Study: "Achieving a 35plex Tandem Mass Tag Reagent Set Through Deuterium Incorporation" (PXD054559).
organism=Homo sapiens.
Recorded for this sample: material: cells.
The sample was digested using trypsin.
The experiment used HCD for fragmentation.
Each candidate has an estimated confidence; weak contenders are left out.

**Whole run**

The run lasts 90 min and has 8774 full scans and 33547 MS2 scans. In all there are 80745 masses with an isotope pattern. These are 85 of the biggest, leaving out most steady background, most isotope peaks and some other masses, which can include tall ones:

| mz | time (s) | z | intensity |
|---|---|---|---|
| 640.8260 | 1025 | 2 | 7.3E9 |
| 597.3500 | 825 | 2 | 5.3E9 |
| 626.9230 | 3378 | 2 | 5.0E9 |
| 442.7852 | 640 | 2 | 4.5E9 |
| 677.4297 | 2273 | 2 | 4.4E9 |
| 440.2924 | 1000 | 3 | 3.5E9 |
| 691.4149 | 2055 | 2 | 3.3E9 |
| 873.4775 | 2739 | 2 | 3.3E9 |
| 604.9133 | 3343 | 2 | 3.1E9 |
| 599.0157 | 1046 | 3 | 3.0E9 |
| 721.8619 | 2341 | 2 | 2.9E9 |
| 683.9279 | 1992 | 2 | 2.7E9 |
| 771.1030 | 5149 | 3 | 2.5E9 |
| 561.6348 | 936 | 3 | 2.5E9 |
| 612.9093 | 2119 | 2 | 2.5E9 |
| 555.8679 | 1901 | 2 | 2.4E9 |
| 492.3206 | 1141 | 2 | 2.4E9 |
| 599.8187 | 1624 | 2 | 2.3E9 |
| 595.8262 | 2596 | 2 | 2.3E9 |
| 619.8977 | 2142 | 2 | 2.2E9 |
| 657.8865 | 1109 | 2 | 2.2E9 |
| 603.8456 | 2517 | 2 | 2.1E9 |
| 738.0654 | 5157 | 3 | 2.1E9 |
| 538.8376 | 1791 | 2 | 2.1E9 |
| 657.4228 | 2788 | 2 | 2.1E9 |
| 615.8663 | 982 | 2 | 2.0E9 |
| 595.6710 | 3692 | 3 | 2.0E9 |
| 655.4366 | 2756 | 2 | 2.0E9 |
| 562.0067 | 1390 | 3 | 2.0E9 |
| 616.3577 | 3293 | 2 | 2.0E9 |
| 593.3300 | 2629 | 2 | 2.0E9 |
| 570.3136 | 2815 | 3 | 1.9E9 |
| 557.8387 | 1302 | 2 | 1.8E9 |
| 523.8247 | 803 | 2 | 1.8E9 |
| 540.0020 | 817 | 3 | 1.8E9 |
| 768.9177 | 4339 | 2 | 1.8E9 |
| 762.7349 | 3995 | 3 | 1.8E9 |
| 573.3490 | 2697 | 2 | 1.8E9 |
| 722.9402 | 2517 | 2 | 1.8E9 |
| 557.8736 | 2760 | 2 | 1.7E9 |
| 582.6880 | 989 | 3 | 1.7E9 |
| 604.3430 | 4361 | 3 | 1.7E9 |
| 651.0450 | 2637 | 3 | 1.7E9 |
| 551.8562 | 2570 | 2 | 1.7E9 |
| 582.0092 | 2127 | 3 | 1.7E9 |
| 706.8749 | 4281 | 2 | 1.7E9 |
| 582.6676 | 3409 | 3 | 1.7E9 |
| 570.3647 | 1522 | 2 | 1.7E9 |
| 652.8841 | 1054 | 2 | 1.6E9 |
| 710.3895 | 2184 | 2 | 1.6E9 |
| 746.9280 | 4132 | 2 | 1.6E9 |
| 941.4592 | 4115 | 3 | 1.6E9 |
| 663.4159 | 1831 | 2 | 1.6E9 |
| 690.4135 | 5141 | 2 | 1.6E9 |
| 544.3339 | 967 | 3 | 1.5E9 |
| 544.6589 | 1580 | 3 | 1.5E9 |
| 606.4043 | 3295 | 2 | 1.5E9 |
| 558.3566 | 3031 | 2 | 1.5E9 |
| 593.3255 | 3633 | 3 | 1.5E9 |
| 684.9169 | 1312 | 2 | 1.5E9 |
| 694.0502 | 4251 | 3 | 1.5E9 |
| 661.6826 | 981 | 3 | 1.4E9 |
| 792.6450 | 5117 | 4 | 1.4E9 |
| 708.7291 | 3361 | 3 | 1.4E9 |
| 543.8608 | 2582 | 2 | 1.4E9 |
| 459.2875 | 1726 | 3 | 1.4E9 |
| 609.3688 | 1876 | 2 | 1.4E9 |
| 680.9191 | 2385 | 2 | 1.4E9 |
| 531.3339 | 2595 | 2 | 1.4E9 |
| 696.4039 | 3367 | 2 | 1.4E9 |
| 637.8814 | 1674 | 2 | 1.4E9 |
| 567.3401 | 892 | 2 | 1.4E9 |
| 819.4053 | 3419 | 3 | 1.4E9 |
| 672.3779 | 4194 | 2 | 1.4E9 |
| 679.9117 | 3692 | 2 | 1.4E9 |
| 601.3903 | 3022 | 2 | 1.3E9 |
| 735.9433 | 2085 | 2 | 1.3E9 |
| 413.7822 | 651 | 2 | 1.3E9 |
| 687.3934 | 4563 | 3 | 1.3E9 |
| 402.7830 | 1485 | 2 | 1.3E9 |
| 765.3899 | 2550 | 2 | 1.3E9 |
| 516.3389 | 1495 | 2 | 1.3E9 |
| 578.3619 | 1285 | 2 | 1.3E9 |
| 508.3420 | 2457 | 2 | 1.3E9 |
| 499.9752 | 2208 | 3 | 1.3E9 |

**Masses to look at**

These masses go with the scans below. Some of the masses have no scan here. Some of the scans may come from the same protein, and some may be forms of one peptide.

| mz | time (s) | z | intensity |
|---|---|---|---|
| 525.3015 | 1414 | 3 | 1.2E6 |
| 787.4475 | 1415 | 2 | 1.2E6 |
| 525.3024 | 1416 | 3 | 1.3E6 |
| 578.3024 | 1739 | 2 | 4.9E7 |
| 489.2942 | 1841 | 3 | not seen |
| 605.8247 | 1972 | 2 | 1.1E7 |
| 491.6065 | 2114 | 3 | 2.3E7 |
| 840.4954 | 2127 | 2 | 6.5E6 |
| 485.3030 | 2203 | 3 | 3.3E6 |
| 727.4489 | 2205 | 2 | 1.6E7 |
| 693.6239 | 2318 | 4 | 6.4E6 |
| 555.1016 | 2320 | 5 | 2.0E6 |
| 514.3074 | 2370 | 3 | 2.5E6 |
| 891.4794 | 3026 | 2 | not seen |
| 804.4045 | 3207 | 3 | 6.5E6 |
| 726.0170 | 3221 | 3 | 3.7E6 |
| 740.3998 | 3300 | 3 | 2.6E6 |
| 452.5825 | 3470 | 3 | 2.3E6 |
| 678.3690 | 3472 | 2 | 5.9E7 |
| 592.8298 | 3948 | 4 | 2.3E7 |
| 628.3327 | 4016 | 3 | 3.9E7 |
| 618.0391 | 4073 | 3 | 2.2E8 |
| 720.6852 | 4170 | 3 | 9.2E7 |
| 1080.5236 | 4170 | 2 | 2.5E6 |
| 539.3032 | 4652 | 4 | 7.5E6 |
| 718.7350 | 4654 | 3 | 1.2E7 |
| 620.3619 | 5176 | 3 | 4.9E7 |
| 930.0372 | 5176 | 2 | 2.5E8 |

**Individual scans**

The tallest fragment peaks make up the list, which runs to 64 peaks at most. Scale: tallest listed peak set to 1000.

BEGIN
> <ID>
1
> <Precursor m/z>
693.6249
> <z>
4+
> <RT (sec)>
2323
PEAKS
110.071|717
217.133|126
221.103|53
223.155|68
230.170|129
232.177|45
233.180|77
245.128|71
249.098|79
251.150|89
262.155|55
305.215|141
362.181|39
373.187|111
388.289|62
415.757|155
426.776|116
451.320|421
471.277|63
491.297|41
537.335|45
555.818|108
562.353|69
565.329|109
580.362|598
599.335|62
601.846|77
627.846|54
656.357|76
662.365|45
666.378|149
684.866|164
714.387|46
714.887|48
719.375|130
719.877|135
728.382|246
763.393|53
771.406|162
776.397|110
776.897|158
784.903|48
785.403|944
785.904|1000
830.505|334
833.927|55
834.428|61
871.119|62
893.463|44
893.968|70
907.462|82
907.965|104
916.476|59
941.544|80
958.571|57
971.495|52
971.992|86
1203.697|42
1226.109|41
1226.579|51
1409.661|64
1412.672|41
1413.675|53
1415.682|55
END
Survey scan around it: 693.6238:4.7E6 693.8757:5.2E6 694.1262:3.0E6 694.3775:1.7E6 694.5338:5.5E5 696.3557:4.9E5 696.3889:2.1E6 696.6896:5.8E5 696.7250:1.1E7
Match: [TMTpro]-K[TMTpro]DEESGGGSNPFQHLEK[TMTpro]
Assignment confidence: 99%
Protein: Coatomer subunit gamma-1 (COPG1, Q9Y678)
Assigned peaks:
mz,ion
110.071,imm H
217.133,internal PF-CO
223.155,internal HL-CO
245.128,internal PF
251.150,internal HL
305.215,whole tag
373.187,internal PFQ
415.757,y4++
426.776,b2++
451.320,y1+
471.277,y5-NH3++
491.297,b3++
555.818,b4++
562.353,y2-H2O+
580.362,y2+
599.335,b5++
601.846,y7++
627.846,b6++
656.357,b7++
684.866,b8++
719.375,b9-H2O++
719.877,b9-H2O++ isotope
728.382,b9++
776.397,b10-H2O++
776.897,b10-NH3++
785.403,b10++
785.904,b10++ isotope
830.505,y4+
833.927,b11++
834.428,b11++ isotope
907.462,b12++
907.965,b12++ isotope
941.544,y5-NH3+
958.571,y5+
971.495,b13++
971.992,b13++ isotope

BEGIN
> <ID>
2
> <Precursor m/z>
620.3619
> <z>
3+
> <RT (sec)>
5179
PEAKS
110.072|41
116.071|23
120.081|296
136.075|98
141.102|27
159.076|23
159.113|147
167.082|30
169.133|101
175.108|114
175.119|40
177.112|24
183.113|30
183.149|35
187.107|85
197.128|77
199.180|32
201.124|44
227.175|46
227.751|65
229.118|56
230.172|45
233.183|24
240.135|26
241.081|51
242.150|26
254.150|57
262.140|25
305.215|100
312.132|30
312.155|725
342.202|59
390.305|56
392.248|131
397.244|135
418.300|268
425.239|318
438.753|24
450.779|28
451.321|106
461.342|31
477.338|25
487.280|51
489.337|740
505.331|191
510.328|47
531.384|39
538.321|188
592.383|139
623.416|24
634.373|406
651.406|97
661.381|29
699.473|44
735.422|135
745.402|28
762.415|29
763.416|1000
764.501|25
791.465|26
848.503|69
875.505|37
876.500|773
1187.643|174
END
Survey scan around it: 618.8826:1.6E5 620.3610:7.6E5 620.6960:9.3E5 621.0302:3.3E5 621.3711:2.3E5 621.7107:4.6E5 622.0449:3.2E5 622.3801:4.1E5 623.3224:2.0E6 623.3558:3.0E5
Match: [TMTpro]-SLEELPVDIILASVG
Assignment confidence: 99%
Protein: Coatomer subunit gamma-1 (COPG1, Q9Y678)
Assigned peaks:
mz,ion
175.108,y2+
262.140,y3+
305.215,whole tag
312.155,internal PVD
342.202,internal DII
392.248,b1+
425.239,internal LPVD
477.338,a2+
505.331,b2+
538.321,internal PVDII
634.373,b3+
651.406,internal PVDIIL
735.422,a4+
745.402,b4-H2O+
763.416,b4+
848.503,a5+
876.500,b5+
1187.643,b8+

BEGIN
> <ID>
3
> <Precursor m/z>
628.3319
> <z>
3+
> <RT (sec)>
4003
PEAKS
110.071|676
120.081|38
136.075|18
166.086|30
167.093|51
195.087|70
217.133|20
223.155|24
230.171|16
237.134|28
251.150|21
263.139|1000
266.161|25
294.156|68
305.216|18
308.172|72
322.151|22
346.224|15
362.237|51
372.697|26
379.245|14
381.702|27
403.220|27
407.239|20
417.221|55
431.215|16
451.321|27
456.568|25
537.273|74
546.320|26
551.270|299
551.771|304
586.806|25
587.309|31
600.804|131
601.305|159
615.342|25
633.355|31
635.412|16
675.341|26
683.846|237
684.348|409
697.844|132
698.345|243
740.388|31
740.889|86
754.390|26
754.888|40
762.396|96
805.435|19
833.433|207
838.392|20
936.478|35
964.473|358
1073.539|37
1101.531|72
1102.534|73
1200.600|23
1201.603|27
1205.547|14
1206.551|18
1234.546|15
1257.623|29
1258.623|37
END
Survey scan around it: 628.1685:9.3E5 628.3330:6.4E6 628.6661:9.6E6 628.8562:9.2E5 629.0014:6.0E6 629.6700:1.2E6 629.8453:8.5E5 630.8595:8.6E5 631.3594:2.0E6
Match: [TMTpro]-GPSSEAMHVGHLIPF
Assignment confidence: 99%
Protein: Tryptophan--tRNA ligase, cytoplasmic (WARS1, P23381)
Assigned peaks:
mz,ion
110.071,imm H
120.081,imm F
166.086,y1+
167.093,internal GH-CO
195.087,internal GH
223.155,internal HL-CO
237.134,internal HV
251.150,internal HL
263.139,y2+
294.156,internal HVG
305.216,whole tag
308.172,internal GHL
362.237,b1+
407.239,internal VGHL
431.215,internal HVGH
546.320,b3+
551.270,b8++
551.771,b8++ isotope
600.804,b9++
601.305,b9++ isotope
615.342,b4-H2O+
633.355,b4+
697.844,b11++
754.390,b12++
754.888,b12++ isotope
762.396,b5+
805.435,a6+
833.433,b6+
936.478,a7+
964.473,b7+
1073.539,a8+
1101.531,b8+
1102.534,b8+ isotope
1200.600,b9+
1201.603,b9+ isotope
1257.623,b10+
1258.623,b10+ isotope

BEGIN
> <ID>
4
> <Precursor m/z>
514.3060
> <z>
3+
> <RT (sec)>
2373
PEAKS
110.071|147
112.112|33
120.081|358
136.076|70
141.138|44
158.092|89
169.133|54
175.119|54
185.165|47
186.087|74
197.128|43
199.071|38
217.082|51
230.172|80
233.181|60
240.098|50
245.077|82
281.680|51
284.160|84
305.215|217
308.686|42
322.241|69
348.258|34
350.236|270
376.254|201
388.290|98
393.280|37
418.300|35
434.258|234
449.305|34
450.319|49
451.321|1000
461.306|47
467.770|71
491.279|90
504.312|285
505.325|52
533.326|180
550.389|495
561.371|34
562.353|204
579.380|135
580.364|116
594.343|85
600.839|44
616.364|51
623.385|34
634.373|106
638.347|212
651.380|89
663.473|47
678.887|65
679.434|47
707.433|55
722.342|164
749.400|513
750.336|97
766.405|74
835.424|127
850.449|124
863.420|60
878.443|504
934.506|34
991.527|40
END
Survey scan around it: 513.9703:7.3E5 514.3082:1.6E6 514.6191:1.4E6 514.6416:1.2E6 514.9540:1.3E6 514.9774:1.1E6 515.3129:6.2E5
Match: [TMTpro]-EVTDEIVK[TMTpro]
Assignment confidence: 99%
Protein: Tryptophan--tRNA ligase, cytoplasmic (WARS1, P23381)
Assigned peaks:
mz,ion
305.215,whole tag
434.258,b1+
451.321,y1+
533.326,b2+
550.389,y2+
616.364,b3-H2O+
634.373,b3+
663.473,y3+
749.400,b4+
850.449,a5+
878.443,b5+
991.527,b6+

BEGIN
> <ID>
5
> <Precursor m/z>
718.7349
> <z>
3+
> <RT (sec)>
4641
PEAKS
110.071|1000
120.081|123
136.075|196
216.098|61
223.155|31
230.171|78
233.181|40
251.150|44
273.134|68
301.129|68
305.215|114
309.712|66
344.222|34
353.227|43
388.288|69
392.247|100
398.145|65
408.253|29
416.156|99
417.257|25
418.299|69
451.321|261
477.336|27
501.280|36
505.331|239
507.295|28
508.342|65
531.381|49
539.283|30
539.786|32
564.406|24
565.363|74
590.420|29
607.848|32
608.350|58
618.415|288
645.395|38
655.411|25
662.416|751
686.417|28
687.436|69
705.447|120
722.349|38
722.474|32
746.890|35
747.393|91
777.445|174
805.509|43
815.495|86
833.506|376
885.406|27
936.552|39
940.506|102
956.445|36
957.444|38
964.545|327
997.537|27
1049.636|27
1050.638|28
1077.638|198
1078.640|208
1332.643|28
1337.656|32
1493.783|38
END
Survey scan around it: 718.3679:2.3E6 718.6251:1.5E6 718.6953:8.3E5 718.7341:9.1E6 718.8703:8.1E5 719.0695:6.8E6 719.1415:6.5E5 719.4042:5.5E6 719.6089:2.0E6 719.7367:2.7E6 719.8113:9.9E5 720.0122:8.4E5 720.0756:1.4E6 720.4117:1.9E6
Match: [TMTpro]-SLLSQMLHYDPNK[TMTpro]
Assignment confidence: 99%
Protein: Cyclin-dependent kinase 2 (CDK2, P24941)
Assigned peaks:
mz,ion
110.071,imm H
136.075,imm Y
216.098,internal SQ
223.155,internal LH-CO
251.150,internal LH
273.134,internal HY-CO
301.129,internal HY
305.215,whole tag
392.247,b1+
416.156,internal HYD
451.321,y1+
477.336,a2+
505.331,b2+
539.283,y6++
539.786,y6++ isotope
565.363,y2+
590.420,a3+
607.848,b8++
618.415,b3+
645.395,y3-NH3+
662.416,y3+
687.436,b4-H2O+
705.447,b4+
746.890,b10++
777.445,y4+
805.509,a5+
815.495,b5-H2O+
833.506,b5+
936.552,a6+
940.506,y5+
964.545,b6+
1049.636,a7+
1050.638,a7+ isotope
1077.638,b7+
1078.640,b7+ isotope

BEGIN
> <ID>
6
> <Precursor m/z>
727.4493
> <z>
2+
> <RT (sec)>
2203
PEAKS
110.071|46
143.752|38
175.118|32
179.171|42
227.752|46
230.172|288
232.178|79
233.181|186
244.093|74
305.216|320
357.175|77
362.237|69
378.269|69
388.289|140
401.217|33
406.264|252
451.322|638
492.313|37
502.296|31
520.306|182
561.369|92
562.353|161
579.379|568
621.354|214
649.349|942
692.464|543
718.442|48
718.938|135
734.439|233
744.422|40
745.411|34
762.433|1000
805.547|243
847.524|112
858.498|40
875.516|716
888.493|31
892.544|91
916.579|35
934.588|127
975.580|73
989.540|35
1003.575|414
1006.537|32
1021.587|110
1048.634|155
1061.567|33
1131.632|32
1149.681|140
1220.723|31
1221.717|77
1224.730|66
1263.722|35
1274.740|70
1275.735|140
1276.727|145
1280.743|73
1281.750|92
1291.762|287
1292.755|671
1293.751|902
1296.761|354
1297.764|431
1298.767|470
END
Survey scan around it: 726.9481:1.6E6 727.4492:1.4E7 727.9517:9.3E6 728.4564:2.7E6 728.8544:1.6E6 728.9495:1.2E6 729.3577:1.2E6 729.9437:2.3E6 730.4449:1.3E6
Match: [TMTpro]-TNELLQK[TMTpro]
Assignment confidence: 99%
Protein: Uracil-DNA glycosylase (UNG, P13051)
Assigned peaks:
mz,ion
244.093,internal NE
305.216,whole tag
357.175,internal NEL
378.269,a1+
406.264,b1+
451.322,y1+
492.313,a2+
502.296,b2-H2O+
520.306,b2+
561.369,y2-H2O+
562.353,y2-NH3+
579.379,y2+
621.354,a3+
649.349,b3+
692.464,y3+
718.442,p-H2O++
718.938,p-NH3++
734.439,a4+
744.422,b4-H2O+
745.411,b4-NH3+
762.433,b4+
805.547,y4+
847.524,a5+
858.498,b5-NH3+
875.516,b5+
916.579,y5-H2O+
934.588,y5+
975.580,a6+
1003.575,b6+
1048.634,y6+

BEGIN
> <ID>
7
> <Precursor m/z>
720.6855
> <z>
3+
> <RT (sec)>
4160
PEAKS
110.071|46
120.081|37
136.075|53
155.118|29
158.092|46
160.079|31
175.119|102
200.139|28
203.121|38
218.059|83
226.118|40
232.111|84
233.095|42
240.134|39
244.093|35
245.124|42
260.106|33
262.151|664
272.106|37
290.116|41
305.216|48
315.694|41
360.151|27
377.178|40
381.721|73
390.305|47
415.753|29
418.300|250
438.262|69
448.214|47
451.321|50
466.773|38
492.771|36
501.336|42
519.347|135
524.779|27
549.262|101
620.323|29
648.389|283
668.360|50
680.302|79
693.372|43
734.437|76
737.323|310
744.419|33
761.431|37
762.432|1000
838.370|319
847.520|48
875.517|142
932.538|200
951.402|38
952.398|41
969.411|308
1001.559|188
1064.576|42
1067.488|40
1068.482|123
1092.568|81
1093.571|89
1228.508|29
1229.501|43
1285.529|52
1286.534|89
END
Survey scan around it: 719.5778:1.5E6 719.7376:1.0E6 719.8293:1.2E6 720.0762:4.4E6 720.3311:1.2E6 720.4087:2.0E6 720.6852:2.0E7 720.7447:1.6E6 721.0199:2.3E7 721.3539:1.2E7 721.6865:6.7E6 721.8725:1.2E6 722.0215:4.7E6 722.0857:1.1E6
Match: [TMTpro]-ITENIGC[Carbamidomethyl]VMTGMTADSR
Assignment confidence: 99%
Protein: Proteasome subunit alpha type-6 (PSMA6, P60900)
Assigned peaks:
mz,ion
158.092,y1-NH3+
175.119,y1+
218.059,internal GC[Carbamidomethyl]
232.111,internal C[Carbamidomethyl]V-CO
233.095,internal MT
244.093,internal EN
245.124,y2-NH3+
260.106,internal C[Carbamidomethyl]V
262.151,y2+
272.106,internal MTG-H2O
290.116,internal MTG
305.216,whole tag
360.151,y3-NH3+
377.178,y3+
390.305,a1+
418.300,b1+
448.214,y4+
501.336,b2-H2O+
519.347,b2+
549.262,y5+
648.389,b3+
680.302,y6+
734.437,a4+
737.323,y7+
744.419,b4-H2O+
762.432,b4+
838.370,y8+
847.520,a5+
875.517,b5+
932.538,b6+
951.402,y9-H2O+
952.398,y9-H2O+ isotope
969.411,y9+
1064.576,a7+
1068.482,y10+
1092.568,b7+
1093.571,b7+ isotope
1228.508,y11+
1229.501,y11+ isotope
1285.529,y12+

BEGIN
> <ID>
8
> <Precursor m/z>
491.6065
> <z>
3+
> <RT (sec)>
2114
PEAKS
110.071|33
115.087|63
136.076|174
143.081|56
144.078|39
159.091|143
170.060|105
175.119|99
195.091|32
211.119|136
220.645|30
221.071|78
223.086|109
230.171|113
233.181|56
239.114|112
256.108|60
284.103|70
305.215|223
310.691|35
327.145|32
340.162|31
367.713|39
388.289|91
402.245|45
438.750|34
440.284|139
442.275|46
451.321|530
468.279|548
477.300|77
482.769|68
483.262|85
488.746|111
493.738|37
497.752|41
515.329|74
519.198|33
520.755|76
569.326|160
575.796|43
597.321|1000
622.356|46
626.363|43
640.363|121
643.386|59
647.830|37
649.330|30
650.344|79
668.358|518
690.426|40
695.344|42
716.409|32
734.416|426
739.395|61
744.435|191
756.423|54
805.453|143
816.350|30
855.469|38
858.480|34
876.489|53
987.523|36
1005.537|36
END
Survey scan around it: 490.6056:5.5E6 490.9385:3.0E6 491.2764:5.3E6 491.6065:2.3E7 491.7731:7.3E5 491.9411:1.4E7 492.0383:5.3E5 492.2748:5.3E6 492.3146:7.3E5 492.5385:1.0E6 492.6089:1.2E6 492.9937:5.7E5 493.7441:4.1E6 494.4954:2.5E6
Match: [TMTpro]-YEAAN[Ammonia-loss]WK[TMTpro]
Assignment confidence: 65%
Protein: Proteasome subunit alpha type-6 (PSMA6, P60900), if the peptide is right
Assigned peaks:
mz,ion
115.087,internal AA-CO
136.076,imm Y
143.081,internal AA
159.091,imm W
256.108,internal N[Ammonia-loss]W-CO
284.103,internal N[Ammonia-loss]W
305.215,whole tag
310.691,y2-NH3++
367.713,y3++
438.750,y5++
440.284,a1+
451.321,y1+
468.279,b1+
569.326,a2+
597.321,b2+
640.363,a3+
650.344,b3-H2O+
668.358,b3+
716.409,y3-H2O+
734.416,y3+
739.395,b4+
805.453,y4+
876.489,y5+
987.523,y6-H2O+
1005.537,y6+

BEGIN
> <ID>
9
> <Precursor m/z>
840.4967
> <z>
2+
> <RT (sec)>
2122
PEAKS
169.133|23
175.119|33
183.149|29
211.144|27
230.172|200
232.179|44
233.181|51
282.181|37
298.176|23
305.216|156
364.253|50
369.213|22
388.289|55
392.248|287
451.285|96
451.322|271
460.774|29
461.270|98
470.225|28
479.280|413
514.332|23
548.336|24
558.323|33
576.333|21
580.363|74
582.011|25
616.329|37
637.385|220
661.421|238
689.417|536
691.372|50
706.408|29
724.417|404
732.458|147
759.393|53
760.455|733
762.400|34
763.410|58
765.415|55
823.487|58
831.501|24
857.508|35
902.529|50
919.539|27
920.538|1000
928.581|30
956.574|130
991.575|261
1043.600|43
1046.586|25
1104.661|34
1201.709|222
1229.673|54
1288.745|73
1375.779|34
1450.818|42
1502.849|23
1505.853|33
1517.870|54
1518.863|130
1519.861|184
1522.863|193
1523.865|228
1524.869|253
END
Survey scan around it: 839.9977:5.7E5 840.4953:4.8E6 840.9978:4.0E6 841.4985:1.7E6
Match: [TMTpro]-SSPLAPVSGEK[TMTpro]
Assignment confidence: 99%
Protein: Lipase maturation factor 2 (LMF2, Q9BU23)
Assigned peaks:
mz,ion
183.149,internal PL-CO
211.144,internal PL
282.181,internal PLA
298.176,internal SPL
305.216,whole tag
364.253,a1+
369.213,internal SPLA
392.248,b1+
451.285,a2+
451.322,y1+
460.774,y6++
461.270,b2-H2O+
470.225,internal PVSGE
479.280,b2+
548.336,a3+
558.323,b3-H2O+
576.333,b3+
580.363,y2+
637.385,y3+
661.421,a4+
689.417,b4+
706.408,y4-H2O+
724.417,y4+
732.458,a5+
760.455,b5+
823.487,y5+
857.508,b6+
902.529,y6-H2O+
920.538,y6+
928.581,a7+
956.574,b7+
991.575,y7+
1043.600,b8+
1104.661,y8+
1201.709,y9+
1229.673,b10+
1288.745,y10+

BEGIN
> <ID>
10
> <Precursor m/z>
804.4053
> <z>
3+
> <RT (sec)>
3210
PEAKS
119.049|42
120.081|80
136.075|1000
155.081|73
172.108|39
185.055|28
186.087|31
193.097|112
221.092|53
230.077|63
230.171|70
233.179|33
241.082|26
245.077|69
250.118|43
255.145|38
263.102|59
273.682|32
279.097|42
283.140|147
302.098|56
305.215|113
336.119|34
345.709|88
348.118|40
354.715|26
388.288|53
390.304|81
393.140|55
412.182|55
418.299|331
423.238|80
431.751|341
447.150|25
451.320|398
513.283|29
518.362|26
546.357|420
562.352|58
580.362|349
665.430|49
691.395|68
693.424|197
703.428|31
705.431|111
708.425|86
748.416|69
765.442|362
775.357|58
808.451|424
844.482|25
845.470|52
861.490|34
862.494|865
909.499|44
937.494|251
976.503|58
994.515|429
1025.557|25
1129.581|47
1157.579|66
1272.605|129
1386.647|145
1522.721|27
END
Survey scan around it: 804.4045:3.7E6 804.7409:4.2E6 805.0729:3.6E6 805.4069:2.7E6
Match: [TMTpro]-IQFDEGYDNYPGQEK[TMTpro]
Assignment confidence: 99%
Protein: Small ribosomal subunit protein mS31 (MRPS31, Q92665)
Assigned peaks:
mz,ion
120.081,imm F
136.075,imm Y
155.081,internal PG
186.087,internal GQ
193.097,internal GY-CO
221.092,internal GY
230.077,internal DN
245.077,internal DE
263.102,internal FD
279.097,internal YD
283.140,internal PGQ
302.098,internal DEG
305.215,whole tag
336.119,internal GYD
345.709,y3-H2O++
354.715,y3++
390.304,a1+
393.140,internal YDN
412.182,internal PGQE
418.299,b1+
423.238,y5-NH3++
431.751,y5++
451.320,y1+
513.283,y6++
518.362,a2+
546.357,b2+
562.352,y2-H2O+
580.362,y2+
665.430,a3+
691.395,y3-NH3+
693.424,b3+
708.425,y3+
748.416,y4-NH3+
765.442,y4+
808.451,b4+
844.482,y5-H2O+
845.470,y5-NH3+
862.494,y5+
909.499,a5+
937.494,b5+
976.503,b6-H2O+
994.515,b6+
1025.557,y6+
1129.581,a7+
1157.579,b7+
1272.605,b8+
1386.647,b9+

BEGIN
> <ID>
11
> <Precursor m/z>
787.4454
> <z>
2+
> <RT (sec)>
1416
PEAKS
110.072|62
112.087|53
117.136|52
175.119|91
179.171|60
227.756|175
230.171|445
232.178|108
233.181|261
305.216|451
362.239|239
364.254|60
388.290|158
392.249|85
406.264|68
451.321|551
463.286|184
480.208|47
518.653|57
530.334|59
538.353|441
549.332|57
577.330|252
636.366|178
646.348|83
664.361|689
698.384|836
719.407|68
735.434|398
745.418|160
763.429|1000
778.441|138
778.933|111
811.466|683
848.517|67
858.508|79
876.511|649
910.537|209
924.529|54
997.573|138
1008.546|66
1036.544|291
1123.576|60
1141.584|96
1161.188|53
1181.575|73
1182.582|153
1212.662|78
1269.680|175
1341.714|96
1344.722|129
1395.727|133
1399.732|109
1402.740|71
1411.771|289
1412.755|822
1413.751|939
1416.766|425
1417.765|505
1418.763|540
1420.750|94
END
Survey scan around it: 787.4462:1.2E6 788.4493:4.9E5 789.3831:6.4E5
Match: [TMTpro]-GTNSVIC[Carbamidomethyl]SK[TMTpro]
Assignment confidence: 99%
Protein: Small ribosomal subunit protein mS31 (MRPS31, Q92665)
Assigned peaks:
mz,ion
305.216,whole tag
362.239,b1+
451.321,y1+
463.286,b2+
538.353,y2+
549.332,a3+
577.330,b3+
636.366,a4+
646.348,b4-H2O+
664.361,b4+
698.384,y3+
735.434,a5+
745.418,b5-H2O+
763.429,b5+
778.441,p-H2O++
778.933,p-NH3++
811.466,y4+
848.517,a6+
858.508,b6-H2O+
876.511,b6+
910.537,y5+
997.573,y6+
1008.546,a7+
1036.544,b7+
1123.576,b8+
1212.662,y8+

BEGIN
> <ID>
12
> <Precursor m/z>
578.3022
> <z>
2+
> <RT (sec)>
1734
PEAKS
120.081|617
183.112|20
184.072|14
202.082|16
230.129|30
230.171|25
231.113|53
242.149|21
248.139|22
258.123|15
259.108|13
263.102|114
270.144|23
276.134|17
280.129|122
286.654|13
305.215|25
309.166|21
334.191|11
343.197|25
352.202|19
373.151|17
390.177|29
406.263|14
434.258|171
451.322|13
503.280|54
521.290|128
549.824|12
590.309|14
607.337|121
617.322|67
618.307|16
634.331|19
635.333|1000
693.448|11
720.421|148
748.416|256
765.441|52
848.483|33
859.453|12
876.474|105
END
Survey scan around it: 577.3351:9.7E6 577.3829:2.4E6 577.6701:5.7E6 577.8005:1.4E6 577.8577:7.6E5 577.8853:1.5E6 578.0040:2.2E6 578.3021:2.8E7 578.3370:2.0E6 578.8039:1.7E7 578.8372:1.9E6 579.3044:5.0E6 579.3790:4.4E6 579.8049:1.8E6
Match: [TMTpro]-ESNIQFN
Assignment confidence: 95%
Protein: Small ribosomal subunit protein mS31 (MRPS31, Q92665)
Assigned peaks:
mz,ion
120.081,imm F
184.072,internal SN-H2O
202.082,internal SN
242.149,internal IQ
248.139,internal QF-CO
263.102,y2-NH3+
276.134,internal QF
280.129,y2+
305.215,whole tag
390.177,y3-H2O+
406.263,a1+
434.258,b1+
503.280,b2-H2O+
521.290,b2+
607.337,a3+
617.322,b3-H2O+
618.307,b3-NH3+
635.333,b3+
720.421,a4+
748.416,b4+
848.483,a5+
859.453,b5-NH3+
876.474,b5+

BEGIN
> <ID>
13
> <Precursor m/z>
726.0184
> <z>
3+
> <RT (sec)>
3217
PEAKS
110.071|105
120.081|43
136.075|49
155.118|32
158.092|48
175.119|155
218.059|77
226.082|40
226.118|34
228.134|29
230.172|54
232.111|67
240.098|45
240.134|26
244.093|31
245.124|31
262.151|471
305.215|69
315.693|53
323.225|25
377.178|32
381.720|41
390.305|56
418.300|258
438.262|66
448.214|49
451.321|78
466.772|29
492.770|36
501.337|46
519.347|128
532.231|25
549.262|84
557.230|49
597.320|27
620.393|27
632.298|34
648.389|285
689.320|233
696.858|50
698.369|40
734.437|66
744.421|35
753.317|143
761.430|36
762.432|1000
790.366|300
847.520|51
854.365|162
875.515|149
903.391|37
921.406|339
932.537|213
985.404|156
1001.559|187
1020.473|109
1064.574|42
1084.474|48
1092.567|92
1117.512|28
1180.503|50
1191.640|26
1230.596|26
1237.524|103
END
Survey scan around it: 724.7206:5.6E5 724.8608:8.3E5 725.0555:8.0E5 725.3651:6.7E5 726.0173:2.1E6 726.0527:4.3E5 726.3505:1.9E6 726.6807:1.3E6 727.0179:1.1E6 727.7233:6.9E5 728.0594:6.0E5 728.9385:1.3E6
Compared with scan 7, this peptide measures about 16.00 Da heavier. Shared peaks include scan 7's b5+, b6+, b7+, y1+, y2+, y3+, y4+ and y5+. Shifted by that mass: that scan's y7+ to 753.317, y8+ to 854.365, y9+ to 985.404, y10+ to 1084.474.
Match: [TMTpro]-ITENIGC[Carbamidomethyl]VMTGM[Oxidation]TADSR
Assignment confidence: 99%
Protein: Proteasome subunit alpha type-6 (PSMA6, P60900)
Assigned peaks:
mz,ion
158.092,y1-NH3+
175.119,y1+
218.059,internal GC[Carbamidomethyl]
226.082,internal EN-H2O
228.134,internal NI
244.093,internal EN
245.124,y2-NH3+
262.151,y2+
305.215,whole tag
377.178,y3+
390.305,a1+
418.300,b1+
448.214,y4+
501.337,b2-H2O+
519.347,b2+
532.231,y5-NH3+
549.262,y5+
620.393,a3+
632.298,y6-CH4SO+
648.389,b3+
689.320,y7-CH4SO+
734.437,a4+
744.421,b4-H2O+
753.317,y7+
762.432,b4+
790.366,y8-CH4SO+
847.520,a5+
854.365,y8+
875.515,b5+
921.406,y9-CH4SO+
932.537,b6+
985.404,y9+
1020.473,y10-CH4SO+
1064.574,a7+
1084.474,y10+
1092.567,b7+
1180.503,y11-CH4SO+
1191.640,b8+
1237.524,y12-CH4SO+

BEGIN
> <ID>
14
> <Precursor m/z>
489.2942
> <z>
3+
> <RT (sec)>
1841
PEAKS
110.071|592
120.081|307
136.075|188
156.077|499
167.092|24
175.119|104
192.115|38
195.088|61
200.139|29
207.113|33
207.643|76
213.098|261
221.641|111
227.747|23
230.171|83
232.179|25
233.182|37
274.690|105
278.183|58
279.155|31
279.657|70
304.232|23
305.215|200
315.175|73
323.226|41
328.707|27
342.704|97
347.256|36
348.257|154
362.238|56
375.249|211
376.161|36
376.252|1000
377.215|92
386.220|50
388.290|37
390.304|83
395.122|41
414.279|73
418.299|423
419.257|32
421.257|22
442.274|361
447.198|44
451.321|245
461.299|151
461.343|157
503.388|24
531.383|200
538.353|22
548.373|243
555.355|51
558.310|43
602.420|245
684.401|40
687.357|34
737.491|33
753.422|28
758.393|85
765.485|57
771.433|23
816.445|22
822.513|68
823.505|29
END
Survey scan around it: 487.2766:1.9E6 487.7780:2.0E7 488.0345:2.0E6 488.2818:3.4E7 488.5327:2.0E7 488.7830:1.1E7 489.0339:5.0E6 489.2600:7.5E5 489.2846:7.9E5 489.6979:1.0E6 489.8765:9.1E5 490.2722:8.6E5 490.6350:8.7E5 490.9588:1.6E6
Match: [TMTpro]-HLESFPK[TMTpro]
Assignment confidence: 98%
Protein: Small ribosomal subunit protein mS31 (MRPS31, Q92665)
Assigned peaks:
mz,ion
110.071,imm H
120.081,imm F
221.641,b1++
274.690,y2++
278.183,b2++
305.215,whole tag
342.704,b3++
377.215,b4-H2O++
386.220,b4++
414.279,a1+
442.274,b1+
451.321,y1+
548.373,y2+
555.355,b2+
684.401,b3+
753.422,b4-H2O+
771.433,b4+

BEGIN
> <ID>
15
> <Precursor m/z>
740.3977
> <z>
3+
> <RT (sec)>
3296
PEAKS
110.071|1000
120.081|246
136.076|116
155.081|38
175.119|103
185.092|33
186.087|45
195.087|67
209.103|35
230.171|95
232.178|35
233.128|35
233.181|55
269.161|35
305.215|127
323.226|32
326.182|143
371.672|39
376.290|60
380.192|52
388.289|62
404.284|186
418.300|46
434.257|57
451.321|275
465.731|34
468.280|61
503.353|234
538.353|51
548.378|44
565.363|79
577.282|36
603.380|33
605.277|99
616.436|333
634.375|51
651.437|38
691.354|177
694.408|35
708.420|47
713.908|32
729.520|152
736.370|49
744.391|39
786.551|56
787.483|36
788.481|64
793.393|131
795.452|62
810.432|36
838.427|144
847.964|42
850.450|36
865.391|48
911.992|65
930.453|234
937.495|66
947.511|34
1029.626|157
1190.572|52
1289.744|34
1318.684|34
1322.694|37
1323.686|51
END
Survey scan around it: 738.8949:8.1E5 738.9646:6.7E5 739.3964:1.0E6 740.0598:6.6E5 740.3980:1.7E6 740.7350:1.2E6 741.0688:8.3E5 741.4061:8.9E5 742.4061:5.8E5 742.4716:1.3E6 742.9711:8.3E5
Match: [TMTpro]-VVILGQDPYHGPNQAHGL
Assignment confidence: 99%
Protein: Uracil-DNA glycosylase (UNG, P13051)
Assigned peaks:
mz,ion
110.071,imm H
136.076,imm Y
155.081,internal GP
186.087,internal GQ
195.087,internal HG
209.103,internal AH
305.215,whole tag
326.182,y3+
376.290,a1+
404.284,b1+
465.731,y9++
503.353,b2+
605.277,internal PNQAHG
616.436,b3+
713.908,b10++
729.520,b4+
736.370,y7+
793.393,y8+
847.964,b13++
911.992,b14++
930.453,y9+
947.511,b15++
1029.626,b7+
1190.572,y11+
1289.744,b9+

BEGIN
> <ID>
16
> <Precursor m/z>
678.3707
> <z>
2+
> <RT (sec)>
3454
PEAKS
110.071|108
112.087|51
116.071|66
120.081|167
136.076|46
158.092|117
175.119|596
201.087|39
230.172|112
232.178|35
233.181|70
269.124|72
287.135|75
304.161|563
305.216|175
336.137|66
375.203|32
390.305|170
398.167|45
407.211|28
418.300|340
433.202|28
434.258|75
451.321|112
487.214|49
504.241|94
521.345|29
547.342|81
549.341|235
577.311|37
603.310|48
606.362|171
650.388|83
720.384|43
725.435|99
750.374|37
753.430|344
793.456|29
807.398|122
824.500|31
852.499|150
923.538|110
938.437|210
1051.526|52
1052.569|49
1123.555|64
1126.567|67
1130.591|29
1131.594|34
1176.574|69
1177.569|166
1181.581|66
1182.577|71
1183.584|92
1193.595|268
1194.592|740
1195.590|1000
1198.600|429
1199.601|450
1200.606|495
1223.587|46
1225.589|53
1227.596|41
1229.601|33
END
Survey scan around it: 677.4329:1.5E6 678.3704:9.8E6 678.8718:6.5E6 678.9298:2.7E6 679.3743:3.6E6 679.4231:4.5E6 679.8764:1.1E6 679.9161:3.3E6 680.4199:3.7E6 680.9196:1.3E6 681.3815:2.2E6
Match: [TMTpro]-LMGFVAEER
Assignment confidence: 99%
Protein: Uracil-DNA glycosylase (UNG, P13051)
Assigned peaks:
mz,ion
112.087,imm R-NH3
120.081,imm F
158.092,y1-NH3+
175.119,y1+
287.135,y2-NH3+
304.161,y2+
305.216,whole tag
336.137,internal MGF
375.203,internal GFVA
390.305,a1+
418.300,b1+
433.202,y3+
487.214,y4-NH3+
504.241,y4+
521.345,a2+
549.341,b2+
603.310,y5+
606.362,b3+
725.435,a4+
750.374,y6+
753.430,b4+
807.398,y7+
824.500,a5+
852.499,b5+
923.538,b6+
938.437,y8+
1052.569,b7+

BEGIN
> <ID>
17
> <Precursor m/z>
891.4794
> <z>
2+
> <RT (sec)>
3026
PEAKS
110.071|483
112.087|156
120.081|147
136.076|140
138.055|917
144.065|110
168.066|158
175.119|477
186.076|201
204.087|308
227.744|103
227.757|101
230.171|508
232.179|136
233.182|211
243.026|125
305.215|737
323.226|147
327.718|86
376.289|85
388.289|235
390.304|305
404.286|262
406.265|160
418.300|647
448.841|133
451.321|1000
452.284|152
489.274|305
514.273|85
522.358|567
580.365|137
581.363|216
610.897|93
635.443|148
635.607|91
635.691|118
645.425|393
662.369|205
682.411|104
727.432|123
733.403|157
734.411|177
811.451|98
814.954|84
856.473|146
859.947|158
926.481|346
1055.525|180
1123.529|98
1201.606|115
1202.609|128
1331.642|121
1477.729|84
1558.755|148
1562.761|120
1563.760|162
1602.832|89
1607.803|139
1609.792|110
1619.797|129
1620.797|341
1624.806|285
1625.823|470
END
Match: [TMTpro]-LYTEDEFEK[TMTpro]
Assignment confidence: 99%
Protein: ATP-dependent RNA helicase DHX33 (DHX33, Q9H6R0)
Assigned peaks:
mz,ion
120.081,imm F
136.076,imm Y
305.215,whole tag
390.304,a1+
418.300,b1+
451.321,y1+
580.365,y2+
581.363,b2+
682.411,b3+
727.432,y3+
811.451,b4+
856.473,y4+
926.481,b5+
1055.525,b6+
1331.642,b8+

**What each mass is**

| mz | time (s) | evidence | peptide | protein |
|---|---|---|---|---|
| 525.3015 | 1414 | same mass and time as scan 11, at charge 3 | [TMTpro]-GTNSVIC[Carbamidomethyl]SK[TMTpro] | MRPS31 |
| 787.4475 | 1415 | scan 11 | [TMTpro]-GTNSVIC[Carbamidomethyl]SK[TMTpro] | MRPS31 |
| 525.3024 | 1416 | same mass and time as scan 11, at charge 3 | [TMTpro]-GTNSVIC[Carbamidomethyl]SK[TMTpro] | MRPS31 |
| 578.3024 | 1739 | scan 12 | [TMTpro]-ESNIQFN | MRPS31 |
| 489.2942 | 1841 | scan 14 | [TMTpro]-HLESFPK[TMTpro] | MRPS31 |
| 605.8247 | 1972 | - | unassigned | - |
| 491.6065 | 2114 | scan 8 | [TMTpro]-YEAAN[Ammonia-loss]WK[TMTpro] (uncertain) | PSMA6, if the peptide is right |
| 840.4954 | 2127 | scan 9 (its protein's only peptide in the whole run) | [TMTpro]-SSPLAPVSGEK[TMTpro] | LMF2 (rests on one peptide) |
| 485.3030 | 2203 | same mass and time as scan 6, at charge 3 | [TMTpro]-TNELLQK[TMTpro] | UNG |
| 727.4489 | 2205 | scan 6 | [TMTpro]-TNELLQK[TMTpro] | UNG |
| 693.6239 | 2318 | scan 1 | [TMTpro]-K[TMTpro]DEESGGGSNPFQHLEK[TMTpro] | COPG1 |
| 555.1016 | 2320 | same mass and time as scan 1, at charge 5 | [TMTpro]-K[TMTpro]DEESGGGSNPFQHLEK[TMTpro] | COPG1 |
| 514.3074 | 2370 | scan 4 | [TMTpro]-EVTDEIVK[TMTpro] | WARS1 |
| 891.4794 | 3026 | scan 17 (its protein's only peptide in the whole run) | [TMTpro]-LYTEDEFEK[TMTpro] | DHX33 (rests on one peptide) |
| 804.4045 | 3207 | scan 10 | [TMTpro]-IQFDEGYDNYPGQEK[TMTpro] | MRPS31 |
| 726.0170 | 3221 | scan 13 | [TMTpro]-ITENIGC[Carbamidomethyl]VMTGM[Oxidation]TADSR | PSMA6 |
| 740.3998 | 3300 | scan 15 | [TMTpro]-VVILGQDPYHGPNQAHGL | UNG |
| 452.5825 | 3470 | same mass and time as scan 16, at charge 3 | [TMTpro]-LMGFVAEER | UNG |
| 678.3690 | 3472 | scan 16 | [TMTpro]-LMGFVAEER | UNG |
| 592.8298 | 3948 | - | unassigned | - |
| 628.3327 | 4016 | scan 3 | [TMTpro]-GPSSEAMHVGHLIPF | WARS1 |
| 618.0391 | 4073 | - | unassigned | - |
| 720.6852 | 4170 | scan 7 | [TMTpro]-ITENIGC[Carbamidomethyl]VMTGMTADSR | PSMA6 |
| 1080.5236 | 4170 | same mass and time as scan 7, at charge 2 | [TMTpro]-ITENIGC[Carbamidomethyl]VMTGMTADSR | PSMA6 |
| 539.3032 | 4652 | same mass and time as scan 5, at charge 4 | [TMTpro]-SLLSQMLHYDPNK[TMTpro] | CDK2 |
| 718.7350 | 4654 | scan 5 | [TMTpro]-SLLSQMLHYDPNK[TMTpro] | CDK2 |
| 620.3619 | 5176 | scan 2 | [TMTpro]-SLEELPVDIILASVG | COPG1 |
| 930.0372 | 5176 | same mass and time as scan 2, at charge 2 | [TMTpro]-SLEELPVDIILASVG | COPG1 |

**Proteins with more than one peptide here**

- Scans 1 and 2: 2 peptides of Coatomer subunit gamma-1 (COPG1, Q9Y678). These scans cover residues 8-24 and 860-874 of its 874 residues.
- Scans 3 and 4: 2 peptides of Tryptophan--tRNA ligase, cytoplasmic (WARS1, P23381). These scans cover residues 163-177 and 451-458 of its 471 residues.
- Scans 6, 15 and 16: 3 peptides of Uracil-DNA glycosylase (UNG, P13051). These scans cover residues 114-122, 148-165 and 296-302 of its 313 residues.
- Scans 10, 11, 12 and 14: 4 peptides of Small ribosomal subunit protein mS31 (MRPS31, Q92665). These scans cover residues 61-69, 226-240, 337-343 and 389-395 of its 395 residues.